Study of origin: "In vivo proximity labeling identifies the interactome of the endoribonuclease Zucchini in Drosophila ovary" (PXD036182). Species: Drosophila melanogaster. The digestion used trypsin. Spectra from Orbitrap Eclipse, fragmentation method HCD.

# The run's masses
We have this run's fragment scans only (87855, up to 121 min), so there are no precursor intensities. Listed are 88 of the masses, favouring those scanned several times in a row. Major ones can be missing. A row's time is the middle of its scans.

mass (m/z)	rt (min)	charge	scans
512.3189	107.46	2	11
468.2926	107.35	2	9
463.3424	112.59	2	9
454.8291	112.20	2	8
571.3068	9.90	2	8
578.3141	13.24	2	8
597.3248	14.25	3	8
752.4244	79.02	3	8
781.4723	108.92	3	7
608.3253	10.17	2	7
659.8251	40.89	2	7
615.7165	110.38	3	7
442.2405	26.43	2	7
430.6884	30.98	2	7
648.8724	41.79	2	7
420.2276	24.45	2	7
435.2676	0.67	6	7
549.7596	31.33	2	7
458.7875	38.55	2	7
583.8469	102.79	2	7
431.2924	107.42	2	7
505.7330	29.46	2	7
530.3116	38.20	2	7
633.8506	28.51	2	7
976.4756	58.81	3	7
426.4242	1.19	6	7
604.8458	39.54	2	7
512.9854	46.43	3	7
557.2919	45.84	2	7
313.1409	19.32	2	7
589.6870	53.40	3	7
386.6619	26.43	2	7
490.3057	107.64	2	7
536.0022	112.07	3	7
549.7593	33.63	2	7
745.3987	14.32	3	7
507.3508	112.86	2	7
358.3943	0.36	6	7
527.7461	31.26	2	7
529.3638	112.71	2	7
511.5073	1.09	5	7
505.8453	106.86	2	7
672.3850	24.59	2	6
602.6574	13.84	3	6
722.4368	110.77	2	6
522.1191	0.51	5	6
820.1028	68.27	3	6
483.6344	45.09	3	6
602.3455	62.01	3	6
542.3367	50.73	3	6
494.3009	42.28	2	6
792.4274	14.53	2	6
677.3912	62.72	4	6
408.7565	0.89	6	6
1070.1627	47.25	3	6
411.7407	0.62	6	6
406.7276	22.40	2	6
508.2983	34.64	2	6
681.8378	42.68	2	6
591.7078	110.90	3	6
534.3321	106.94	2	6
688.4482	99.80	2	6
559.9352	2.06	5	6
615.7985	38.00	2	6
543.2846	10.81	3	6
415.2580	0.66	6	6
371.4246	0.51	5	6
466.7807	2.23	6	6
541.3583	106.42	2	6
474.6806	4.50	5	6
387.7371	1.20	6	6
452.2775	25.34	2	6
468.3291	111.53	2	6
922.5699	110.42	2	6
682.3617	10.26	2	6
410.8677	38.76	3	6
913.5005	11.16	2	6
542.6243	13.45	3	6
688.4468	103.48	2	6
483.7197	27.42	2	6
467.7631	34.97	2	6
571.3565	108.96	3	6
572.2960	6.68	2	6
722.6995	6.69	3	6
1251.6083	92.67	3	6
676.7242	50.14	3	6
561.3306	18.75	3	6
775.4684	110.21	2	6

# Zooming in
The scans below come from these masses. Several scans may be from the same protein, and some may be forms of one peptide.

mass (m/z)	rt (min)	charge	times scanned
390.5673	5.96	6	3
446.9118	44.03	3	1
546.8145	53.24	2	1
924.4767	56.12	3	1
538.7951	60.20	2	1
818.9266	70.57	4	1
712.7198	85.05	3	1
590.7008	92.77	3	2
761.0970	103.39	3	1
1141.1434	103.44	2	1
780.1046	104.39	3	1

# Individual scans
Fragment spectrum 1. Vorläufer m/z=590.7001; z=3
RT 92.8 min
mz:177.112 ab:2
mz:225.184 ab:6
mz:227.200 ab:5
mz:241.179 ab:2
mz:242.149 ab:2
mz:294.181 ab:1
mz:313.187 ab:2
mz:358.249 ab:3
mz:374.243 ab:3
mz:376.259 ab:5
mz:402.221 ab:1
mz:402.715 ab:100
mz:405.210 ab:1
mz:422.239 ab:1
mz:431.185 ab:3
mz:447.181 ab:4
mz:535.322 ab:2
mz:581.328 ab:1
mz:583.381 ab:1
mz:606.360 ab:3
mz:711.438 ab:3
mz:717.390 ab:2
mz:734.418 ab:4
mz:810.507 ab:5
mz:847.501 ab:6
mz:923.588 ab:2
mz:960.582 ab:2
Top hit: IKEVLQVLLQALQFK
Conf.: 99%
Alternatives: -
Protein: Probable Rho GTPase-activating protein CG5521 (CG5521, Q9VB98)
Identified fragments: 294.181 (y2), 422.239 (y3), 535.322 (y4), 606.360 (y5), 734.418 (y6), 847.501 (y7), 960.582 (y8), 583.381 (b5), 711.438 (b6), 810.507 (b7), 923.588 (b8), 405.210 (y3-NH3), 717.390 (y6-NH3), 177.112 (b3-H2O^2), 313.187 (internal-LQA)

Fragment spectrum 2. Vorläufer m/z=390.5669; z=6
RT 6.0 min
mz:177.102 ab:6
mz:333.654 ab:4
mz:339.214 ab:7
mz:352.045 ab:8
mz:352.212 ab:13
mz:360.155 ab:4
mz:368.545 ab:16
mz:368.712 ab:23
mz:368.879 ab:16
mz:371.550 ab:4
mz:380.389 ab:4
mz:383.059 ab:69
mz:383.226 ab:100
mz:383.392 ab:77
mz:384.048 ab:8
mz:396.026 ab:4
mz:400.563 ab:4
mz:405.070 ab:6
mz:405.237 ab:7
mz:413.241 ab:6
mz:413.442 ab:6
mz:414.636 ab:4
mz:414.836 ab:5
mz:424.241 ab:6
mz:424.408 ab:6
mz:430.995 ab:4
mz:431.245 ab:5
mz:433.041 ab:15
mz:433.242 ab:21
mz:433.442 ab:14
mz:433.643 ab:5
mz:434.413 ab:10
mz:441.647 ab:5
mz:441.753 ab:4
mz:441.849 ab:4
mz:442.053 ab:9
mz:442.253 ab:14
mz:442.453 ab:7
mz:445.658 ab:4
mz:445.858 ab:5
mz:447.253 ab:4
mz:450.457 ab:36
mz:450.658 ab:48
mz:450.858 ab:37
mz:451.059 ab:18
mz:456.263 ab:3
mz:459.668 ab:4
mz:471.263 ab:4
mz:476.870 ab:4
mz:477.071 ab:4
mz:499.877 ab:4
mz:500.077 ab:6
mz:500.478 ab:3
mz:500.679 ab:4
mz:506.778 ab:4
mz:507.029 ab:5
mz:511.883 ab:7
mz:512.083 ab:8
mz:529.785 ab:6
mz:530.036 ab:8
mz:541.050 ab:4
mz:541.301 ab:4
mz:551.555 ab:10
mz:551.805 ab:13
Top hit: unassigned

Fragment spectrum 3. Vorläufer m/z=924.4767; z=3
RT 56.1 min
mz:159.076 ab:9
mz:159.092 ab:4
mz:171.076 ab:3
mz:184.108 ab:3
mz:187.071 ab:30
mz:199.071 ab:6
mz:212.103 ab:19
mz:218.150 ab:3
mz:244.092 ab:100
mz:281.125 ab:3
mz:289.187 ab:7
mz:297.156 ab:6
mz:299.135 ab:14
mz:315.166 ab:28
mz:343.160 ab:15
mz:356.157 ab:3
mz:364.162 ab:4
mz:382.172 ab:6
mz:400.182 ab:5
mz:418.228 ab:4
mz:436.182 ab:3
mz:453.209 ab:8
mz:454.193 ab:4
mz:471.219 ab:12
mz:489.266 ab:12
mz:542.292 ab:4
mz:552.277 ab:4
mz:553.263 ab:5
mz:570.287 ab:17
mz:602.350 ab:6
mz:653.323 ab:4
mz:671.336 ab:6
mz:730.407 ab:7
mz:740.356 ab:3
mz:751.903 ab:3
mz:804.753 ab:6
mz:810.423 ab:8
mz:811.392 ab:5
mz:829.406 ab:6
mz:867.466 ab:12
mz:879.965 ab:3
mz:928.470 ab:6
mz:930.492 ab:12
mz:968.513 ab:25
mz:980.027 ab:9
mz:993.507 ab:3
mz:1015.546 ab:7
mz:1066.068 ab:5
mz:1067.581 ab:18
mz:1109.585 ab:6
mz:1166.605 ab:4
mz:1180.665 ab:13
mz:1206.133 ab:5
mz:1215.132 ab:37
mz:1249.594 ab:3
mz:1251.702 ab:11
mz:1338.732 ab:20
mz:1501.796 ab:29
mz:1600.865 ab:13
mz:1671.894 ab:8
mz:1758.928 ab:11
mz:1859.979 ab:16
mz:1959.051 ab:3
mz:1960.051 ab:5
Top hit: DAGVPNSTAVTSAVYSALVTHQIAEAAK
Conf.: 99%
Alternatives: -
Protein: Leucine-rich PPR motif-containing protein, mitochondrial (bsf, Q9VJ86)
Identified fragments: 218.150 (y2), 289.187 (y3), 418.228 (y4), 489.266 (y5), 602.350 (y6), 730.407 (y7), 867.466 (y8), 968.513 (y9), 1067.581 (y10), 1180.665 (y11), 1251.702 (y12), 1338.732 (y13), 1501.796 (y14), 1600.865 (y15), 1671.894 (y16), 1758.928 (y17), 879.965 (y17^2), 1859.979 (y18), 930.492 (y18^2), 1959.051 (y19), 980.027 (y19^2), 1015.546 (y20^2), 1066.068 (y21^2), 1109.585 (y22^2), 1166.605 (y23^2), 1215.132 (y24^2), 187.071 (b2), 244.092 (b3), 343.160 (b4), 1206.133 (y24-H2O^2), 159.076 (a2), 315.166 (a4), 184.108 (internal-PN-CO), 212.103 (internal-PN), 281.125 (internal-PNS-H2O), 299.135 (internal-PNS), 400.182 (internal-PNST), 471.219 (internal-PNSTA), 570.287 (internal-PNSTAV), 1960.051 (y19 M+1)

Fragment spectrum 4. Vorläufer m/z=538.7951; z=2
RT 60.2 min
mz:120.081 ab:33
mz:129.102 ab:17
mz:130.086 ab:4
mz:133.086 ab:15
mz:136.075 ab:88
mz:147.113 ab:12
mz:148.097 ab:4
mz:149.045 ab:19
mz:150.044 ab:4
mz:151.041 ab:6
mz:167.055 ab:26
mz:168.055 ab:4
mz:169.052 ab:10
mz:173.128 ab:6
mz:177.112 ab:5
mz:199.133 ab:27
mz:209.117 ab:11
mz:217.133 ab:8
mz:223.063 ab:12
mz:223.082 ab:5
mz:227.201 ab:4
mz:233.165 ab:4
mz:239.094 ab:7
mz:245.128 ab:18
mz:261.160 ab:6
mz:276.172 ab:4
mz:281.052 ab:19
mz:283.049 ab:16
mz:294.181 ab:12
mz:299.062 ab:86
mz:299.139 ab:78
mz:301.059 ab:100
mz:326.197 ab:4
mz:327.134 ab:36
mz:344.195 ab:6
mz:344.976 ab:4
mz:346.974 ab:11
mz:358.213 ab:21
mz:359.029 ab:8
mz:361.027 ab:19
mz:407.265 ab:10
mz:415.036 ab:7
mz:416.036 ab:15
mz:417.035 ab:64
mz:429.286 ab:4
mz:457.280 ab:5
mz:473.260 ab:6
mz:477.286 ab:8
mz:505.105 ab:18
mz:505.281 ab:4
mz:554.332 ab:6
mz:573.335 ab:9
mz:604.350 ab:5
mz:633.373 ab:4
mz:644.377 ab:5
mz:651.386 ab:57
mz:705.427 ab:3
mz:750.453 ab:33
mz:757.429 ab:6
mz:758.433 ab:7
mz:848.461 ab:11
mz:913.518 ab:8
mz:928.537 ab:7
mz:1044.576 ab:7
Top hit: YYVPFLFK
Conf.: 99%
Alternatives: -
Protein: Leucine-rich PPR motif-containing protein, mitochondrial (bsf, Q9VJ86)
Identified fragments: 147.113 (y1), 294.181 (y2), 407.265 (y3), 554.332 (y4), 651.386 (y5), 326.197 (y5^2), 750.453 (y6), 913.518 (y7), 327.134 (b2), 129.102 (y1-H2O), 130.086 (y1-NH3), 276.172 (y2-H2O), 299.139 (a2), 344.195 (internal-VPF), 358.213 (internal-PFL), 457.280 (internal-VPFL), 505.281 (internal-PFLF), 120.081 (immonium F), 136.075 (immonium Y)

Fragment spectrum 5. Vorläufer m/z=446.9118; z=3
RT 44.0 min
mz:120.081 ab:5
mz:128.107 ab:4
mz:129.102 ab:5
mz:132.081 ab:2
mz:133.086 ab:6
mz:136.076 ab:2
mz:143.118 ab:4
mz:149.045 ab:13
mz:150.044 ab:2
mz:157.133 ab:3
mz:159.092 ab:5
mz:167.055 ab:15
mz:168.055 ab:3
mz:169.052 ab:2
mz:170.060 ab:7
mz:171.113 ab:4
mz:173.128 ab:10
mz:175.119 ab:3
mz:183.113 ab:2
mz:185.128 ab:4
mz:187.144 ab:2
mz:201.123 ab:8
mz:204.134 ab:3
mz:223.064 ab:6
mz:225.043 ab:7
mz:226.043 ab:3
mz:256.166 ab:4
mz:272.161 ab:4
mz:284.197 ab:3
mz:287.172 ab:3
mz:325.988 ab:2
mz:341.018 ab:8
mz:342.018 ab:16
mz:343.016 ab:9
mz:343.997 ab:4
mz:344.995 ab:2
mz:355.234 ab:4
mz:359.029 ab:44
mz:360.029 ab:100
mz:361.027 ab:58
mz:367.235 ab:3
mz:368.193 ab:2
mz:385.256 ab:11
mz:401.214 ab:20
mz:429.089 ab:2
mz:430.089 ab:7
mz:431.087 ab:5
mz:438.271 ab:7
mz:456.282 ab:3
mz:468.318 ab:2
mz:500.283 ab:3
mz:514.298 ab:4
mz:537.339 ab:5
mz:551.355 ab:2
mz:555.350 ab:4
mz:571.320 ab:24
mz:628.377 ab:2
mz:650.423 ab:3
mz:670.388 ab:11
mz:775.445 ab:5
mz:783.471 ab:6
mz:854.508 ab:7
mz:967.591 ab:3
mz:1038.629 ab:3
Top hit: WYTIFKDPIR
Conf.: 90%
Alternatives: -
Protein: Ubiquitin-like protein 5 (ubl, Q9V998)
Identified fragments: 175.119 (y1), 385.256 (y3), 500.283 (y4), 628.377 (y5), 775.445 (y6), 120.081 (immonium F), 136.076 (immonium Y), 159.092 (immonium W)

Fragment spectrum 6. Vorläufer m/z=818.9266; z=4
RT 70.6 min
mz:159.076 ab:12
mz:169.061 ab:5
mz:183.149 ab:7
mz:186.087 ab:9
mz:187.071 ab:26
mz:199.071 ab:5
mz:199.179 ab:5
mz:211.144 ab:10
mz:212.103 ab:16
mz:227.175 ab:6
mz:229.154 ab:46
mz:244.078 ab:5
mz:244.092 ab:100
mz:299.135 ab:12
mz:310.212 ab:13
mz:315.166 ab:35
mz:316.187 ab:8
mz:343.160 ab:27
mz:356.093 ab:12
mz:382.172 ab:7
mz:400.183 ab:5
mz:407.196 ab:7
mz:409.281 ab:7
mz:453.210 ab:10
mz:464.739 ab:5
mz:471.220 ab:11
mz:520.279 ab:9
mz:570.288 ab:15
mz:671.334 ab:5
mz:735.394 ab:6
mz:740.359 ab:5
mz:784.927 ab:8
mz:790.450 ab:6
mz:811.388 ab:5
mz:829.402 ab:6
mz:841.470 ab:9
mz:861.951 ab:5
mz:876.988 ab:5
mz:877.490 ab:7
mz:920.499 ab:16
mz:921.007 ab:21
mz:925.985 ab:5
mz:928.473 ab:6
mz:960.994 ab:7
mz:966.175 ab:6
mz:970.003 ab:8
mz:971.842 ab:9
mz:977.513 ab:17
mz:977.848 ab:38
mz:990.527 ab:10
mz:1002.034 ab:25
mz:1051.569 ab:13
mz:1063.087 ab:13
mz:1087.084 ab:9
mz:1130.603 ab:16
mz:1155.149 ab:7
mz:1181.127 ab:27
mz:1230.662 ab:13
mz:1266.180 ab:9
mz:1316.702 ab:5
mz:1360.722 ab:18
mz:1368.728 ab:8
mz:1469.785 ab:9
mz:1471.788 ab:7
Relative to scan 3, this peptide measures about 501.27 Da heavier. Shared peaks include scan 3's b2, b3 and b4. Moved by the same mass, divided by the ion's charge: scan 3's y3 to 790.450 (y7 here), y5 to 990.527 (y9 here), y8 to 1368.728 (y12 here), y9 to 1469.785 (y13 here), y17^2 to 1130.603 (y21^2 here).
Top hit: DAGVPNSTAVTSAVYSALVTHQIAEAAKIMEK
Conf.: 99%
Alternatives: -
Protein: Leucine-rich PPR motif-containing protein, mitochondrial (bsf, Q9VJ86)
Identified fragments: 407.196 (y3), 520.279 (y4), 790.450 (y7), 990.527 (y9), 1368.728 (y12), 1469.785 (y13), 735.394 (y13^2), 784.927 (y14^2), 841.470 (y15^2), 876.988 (y16^2), 920.499 (y17^2), 1002.034 (y18^2), 1051.569 (y19^2), 1087.084 (y20^2), 1130.603 (y21^2), 1181.127 (y22^2), 1230.662 (y23^2), 1266.180 (y24^2), 1316.702 (y25^2), 977.513 (y28^3), 187.071 (b2), 244.092 (b3), 343.160 (b4), 169.061 (b2-H2O), 159.076 (a2), 315.166 (a4), 212.103 (internal-PN), 299.135 (internal-PNS), 400.183 (internal-PNST), 471.220 (internal-PNSTA), 570.288 (internal-PNSTAV), 877.490 (y16^2 M+1), 921.007 (y17^2 M+1), 977.848 (y28^3 M+1)

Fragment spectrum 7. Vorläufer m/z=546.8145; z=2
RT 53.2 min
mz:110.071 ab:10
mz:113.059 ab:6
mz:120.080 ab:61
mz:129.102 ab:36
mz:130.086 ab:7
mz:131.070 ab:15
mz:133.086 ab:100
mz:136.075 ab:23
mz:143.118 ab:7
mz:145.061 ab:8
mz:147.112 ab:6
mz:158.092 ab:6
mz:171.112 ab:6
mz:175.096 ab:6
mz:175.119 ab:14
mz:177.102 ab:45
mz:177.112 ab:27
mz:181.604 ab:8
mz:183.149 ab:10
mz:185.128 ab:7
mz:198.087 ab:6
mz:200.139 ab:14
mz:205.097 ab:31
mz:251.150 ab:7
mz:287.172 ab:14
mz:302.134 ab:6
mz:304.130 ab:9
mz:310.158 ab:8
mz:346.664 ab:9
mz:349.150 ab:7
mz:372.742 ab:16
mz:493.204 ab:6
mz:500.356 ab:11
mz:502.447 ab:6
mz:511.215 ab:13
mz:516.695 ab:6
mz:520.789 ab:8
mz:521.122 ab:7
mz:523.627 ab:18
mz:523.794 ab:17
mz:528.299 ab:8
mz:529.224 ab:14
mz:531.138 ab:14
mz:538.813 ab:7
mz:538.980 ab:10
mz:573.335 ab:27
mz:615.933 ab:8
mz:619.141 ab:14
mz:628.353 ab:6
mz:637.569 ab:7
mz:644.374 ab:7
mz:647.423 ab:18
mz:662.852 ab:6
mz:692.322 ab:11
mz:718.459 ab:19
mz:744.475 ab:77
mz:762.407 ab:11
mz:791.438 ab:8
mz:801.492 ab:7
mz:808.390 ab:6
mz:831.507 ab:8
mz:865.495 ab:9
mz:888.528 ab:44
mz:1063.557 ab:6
Top hit: GFGSPFLIVR
Conf.: 99%
Alternatives: -
Protein: Cytochrome c oxidase subunit 7C, mitochondrial (COX7C, Q7JW00)
Identified fragments: 175.119 (y1), 500.356 (y4), 647.423 (y5), 744.475 (y6), 372.742 (y6^2), 831.507 (y7), 888.528 (y8), 205.097 (b2), 349.150 (b4), 158.092 (y1-NH3), 177.102 (a2), 120.080 (immonium F)

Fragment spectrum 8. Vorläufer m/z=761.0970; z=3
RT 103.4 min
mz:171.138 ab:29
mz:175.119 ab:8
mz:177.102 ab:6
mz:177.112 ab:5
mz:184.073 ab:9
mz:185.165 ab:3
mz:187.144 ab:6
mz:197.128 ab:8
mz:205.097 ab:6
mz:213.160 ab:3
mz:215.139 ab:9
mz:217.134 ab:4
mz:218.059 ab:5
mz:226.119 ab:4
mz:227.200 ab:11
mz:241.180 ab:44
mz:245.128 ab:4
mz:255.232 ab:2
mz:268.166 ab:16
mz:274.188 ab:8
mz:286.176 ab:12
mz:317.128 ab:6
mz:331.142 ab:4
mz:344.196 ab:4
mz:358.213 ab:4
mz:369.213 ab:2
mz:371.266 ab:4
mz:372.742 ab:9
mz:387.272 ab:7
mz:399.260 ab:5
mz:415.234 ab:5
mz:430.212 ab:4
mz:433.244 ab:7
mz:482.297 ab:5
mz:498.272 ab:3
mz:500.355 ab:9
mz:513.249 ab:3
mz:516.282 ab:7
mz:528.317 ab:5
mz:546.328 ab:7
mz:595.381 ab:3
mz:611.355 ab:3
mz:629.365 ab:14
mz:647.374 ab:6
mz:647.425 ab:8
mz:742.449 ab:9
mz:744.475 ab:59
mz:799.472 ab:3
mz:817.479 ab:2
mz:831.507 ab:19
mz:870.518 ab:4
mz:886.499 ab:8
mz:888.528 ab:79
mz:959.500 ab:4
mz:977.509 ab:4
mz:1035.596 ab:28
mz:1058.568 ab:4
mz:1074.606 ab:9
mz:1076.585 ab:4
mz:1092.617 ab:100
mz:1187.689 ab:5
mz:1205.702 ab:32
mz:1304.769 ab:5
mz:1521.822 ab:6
Compared with scan 7, this peptide measures about 1188.65 Da heavier. The peaks in common include that scan's y1, y4, y5, y6, y6^2, y7 and y8.
Top hit: ITALFTIGC(+57.02)VLGFGSPFLIVR
Conf.: 99%
Alternatives: -
Protein: Cytochrome c oxidase subunit 7C, mitochondrial (COX7C, Q7JW00)
Identified fragments: 175.119 (y1), 274.188 (y2), 387.272 (y3), 500.355 (y4), 647.425 (y5), 744.475 (y6), 372.742 (y6^2), 831.507 (y7), 888.528 (y8), 1035.596 (y9), 1092.617 (y10), 1205.702 (y11), 1304.769 (y12), 1521.822 (y14), 215.139 (b2), 286.176 (b3), 399.260 (b4), 546.328 (b5), 647.374 (b6), 817.479 (b8), 977.509 (b9), 1076.585 (b10), 870.518 (y8-H2O), 1074.606 (y10-H2O), 1187.689 (y11-H2O), 197.128 (b2-H2O), 268.166 (b3-H2O), 528.317 (b5-H2O), 629.365 (b6-H2O), 742.449 (b7-H2O), 799.472 (b8-H2O), 959.500 (b9-H2O), 1058.568 (b10-H2O), 187.144 (a2), 371.266 (a4), 177.102 (internal-GF-CO), 185.165 (internal-VL-CO), 205.097 (internal-GF), 213.160 (internal-VL), 217.134 (internal-PF-CO), 218.059 (internal-GC(+57.02)), 245.128 (internal-PF), 317.128 (internal-GC(+57.02)V), 331.142 (internal-IGC(+57.02)), 358.213 (internal-PFL), 430.212 (internal-IGC(+57.02)V), 433.244 (internal-TALF)

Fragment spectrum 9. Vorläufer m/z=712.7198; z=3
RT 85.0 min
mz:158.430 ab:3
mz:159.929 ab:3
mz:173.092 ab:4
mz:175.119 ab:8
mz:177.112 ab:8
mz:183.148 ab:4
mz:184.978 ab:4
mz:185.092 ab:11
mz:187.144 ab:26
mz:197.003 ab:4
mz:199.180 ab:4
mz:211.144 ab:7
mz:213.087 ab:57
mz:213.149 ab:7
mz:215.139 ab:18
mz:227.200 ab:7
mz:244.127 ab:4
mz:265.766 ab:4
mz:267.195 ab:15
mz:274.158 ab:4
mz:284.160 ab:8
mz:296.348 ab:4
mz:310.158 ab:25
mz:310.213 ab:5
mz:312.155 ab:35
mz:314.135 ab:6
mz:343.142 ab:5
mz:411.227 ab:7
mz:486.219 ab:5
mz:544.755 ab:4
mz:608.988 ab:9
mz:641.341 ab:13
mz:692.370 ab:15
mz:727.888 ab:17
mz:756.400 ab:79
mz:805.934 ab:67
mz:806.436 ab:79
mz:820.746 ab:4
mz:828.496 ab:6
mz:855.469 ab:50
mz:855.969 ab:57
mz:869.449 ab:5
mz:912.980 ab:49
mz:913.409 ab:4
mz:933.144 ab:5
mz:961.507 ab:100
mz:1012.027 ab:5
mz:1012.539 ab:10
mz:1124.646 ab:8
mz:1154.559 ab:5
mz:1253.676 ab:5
Top hit: ITPDVVGAIVQEATTYFRR
Conf.: 99%
Alternatives: -
Protein: Leucine-rich PPR motif-containing protein, mitochondrial (bsf, Q9VJ86)
Identified fragments: 175.119 (y1), 692.370 (y11^2), 727.888 (y12^2), 756.400 (y13^2), 805.934 (y14^2), 855.469 (y15^2), 912.980 (y16^2), 608.988 (y16^3), 961.507 (y17^2), 641.341 (y17^3), 1012.027 (y18^2), 215.139 (b2), 1154.559 (y9-NH3), 187.144 (a2), 173.092 (internal-AT), 185.092 (internal-PD-CO), 213.087 (internal-PD), 312.155 (internal-PDV), 314.135 (internal-TPD), 806.436 (y14^2 M+1), 855.969 (y15^2 M+1)

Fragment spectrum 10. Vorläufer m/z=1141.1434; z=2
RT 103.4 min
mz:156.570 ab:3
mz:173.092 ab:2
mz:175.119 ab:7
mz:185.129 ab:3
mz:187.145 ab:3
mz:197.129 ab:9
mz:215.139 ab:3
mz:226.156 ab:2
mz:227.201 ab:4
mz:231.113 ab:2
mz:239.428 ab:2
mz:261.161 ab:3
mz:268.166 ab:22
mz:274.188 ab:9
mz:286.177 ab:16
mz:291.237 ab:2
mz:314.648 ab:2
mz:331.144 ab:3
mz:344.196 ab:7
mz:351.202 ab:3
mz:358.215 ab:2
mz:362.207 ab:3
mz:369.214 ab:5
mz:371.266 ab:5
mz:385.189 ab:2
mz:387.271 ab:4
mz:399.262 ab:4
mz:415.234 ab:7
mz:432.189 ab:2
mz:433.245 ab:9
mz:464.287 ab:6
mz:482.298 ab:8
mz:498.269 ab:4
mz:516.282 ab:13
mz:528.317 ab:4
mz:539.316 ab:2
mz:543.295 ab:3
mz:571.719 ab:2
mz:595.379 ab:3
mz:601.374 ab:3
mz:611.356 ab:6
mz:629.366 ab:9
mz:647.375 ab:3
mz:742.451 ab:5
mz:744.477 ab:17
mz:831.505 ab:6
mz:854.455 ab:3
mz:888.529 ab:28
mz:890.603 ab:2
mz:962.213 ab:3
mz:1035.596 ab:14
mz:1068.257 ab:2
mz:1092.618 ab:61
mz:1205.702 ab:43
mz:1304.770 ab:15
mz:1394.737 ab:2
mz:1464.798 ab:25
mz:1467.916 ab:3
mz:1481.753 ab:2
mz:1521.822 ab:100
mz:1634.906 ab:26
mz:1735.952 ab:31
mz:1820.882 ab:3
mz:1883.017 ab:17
Same neutral mass as scan 8, at another charge and at about the same time. Shared peaks include scan 8's y6, y7, y8, y9, y10, y11, y12 and y14.
Top hit: ITALFTIGC(+57.02)VLGFGSPFLIVR
Conf.: 99%
Alternatives: -
Protein: Cytochrome c oxidase subunit 7C, mitochondrial (COX7C, Q7JW00)
Identified fragments: 175.119 (y1), 274.188 (y2), 387.271 (y3), 744.477 (y6), 831.505 (y7), 888.529 (y8), 1035.596 (y9), 1092.618 (y10), 1205.702 (y11), 1304.770 (y12), 1464.798 (y13), 1521.822 (y14), 1634.906 (y15), 1735.952 (y16), 1883.017 (y17), 215.139 (b2), 286.177 (b3), 399.262 (b4), 647.375 (b6), 197.129 (b2-H2O), 268.166 (b3-H2O), 528.317 (b5-H2O), 629.366 (b6-H2O), 742.451 (b7-H2O), 187.145 (a2), 371.266 (a4), 173.092 (internal-TA), 185.129 (internal-AL), 261.161 (internal-LF), 331.144 (internal-IGC(+57.02)), 344.196 (internal-LFT-H2O), 358.215 (internal-PFL), 362.207 (internal-LFT), 432.189 (internal-TIGC(+57.02)), 433.245 (internal-TALF)

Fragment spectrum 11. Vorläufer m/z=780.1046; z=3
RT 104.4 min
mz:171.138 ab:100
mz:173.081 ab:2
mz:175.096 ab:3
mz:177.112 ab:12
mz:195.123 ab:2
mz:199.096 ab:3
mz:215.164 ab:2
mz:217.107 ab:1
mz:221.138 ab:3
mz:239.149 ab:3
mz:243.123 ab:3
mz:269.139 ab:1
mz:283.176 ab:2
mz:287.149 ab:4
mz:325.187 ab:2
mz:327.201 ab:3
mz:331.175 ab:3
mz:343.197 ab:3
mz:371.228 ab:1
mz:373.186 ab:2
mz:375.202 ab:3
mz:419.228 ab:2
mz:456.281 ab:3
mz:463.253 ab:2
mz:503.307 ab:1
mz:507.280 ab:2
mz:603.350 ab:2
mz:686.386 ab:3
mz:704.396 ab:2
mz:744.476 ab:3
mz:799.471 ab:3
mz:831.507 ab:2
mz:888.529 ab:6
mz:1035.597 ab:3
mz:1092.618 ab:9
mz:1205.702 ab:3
Compared with scan 10, this peptide measures about 57.02 Da heavier. Recurring here: scan 10's y6, y7, y8, y9, y10 and y11. Shifted by that mass: that scan's b3 to 343.197, b4 to 456.281, b6 to 704.396.
Top hit: (+57.02)-ITALFTIGC(+57.02)VLGFGSPFLIVR
Conf.: 70%
Alternatives: -
Protein: Cytochrome c oxidase subunit 7C, mitochondrial (COX7C, Q7JW00), if the peptide is right
Identified fragments: 744.476 (y6), 831.507 (y7), 888.529 (y8), 1035.597 (y9), 1092.618 (y10), 1205.702 (y11), 343.197 (b3), 456.281 (b4), 603.350 (b5), 704.396 (b6), 325.187 (b3-H2O), 686.386 (b6-H2O), 799.471 (b7-H2O), 375.202 (internal-LGFG), 419.228 (internal-FTIG)

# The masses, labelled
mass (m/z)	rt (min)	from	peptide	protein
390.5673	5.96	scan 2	not assigned	-
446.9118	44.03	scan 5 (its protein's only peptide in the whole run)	WYTIFKDPIR	ubl (rests on one peptide)
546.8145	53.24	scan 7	GFGSPFLIVR	COX7C
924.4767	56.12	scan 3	DAGVPNSTAVTSAVYSALVTHQIAEAAK	bsf
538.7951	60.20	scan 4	YYVPFLFK	bsf
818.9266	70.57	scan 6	DAGVPNSTAVTSAVYSALVTHQIAEAAKIMEK	bsf
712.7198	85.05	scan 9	ITPDVVGAIVQEATTYFRR	bsf
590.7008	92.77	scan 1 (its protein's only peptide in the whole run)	IKEVLQVLLQALQFK	CG5521 (rests on one peptide)
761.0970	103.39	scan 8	ITALFTIGC(+57.02)VLGFGSPFLIVR	COX7C
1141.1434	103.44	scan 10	ITALFTIGC(+57.02)VLGFGSPFLIVR	COX7C
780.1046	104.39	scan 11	(+57.02)-ITALFTIGC(+57.02)VLGFGSPFLIVR (uncertain)	COX7C, if the peptide is right

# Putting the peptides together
- Scans 3, 4, 6 and 9: 4 peptides of Leucine-rich PPR motif-containing protein, mitochondrial (bsf, Q9VJ86). These scans cover residues 476-507, 511-518 and 569-587 of its 1412 residues.
- Scans 7, 8 and 10: 2 peptides of Cytochrome c oxidase subunit 7C, mitochondrial (COX7C, Q7JW00). These scans cover residues 40-60 of its 66 residues. Scan 11 may belong here too.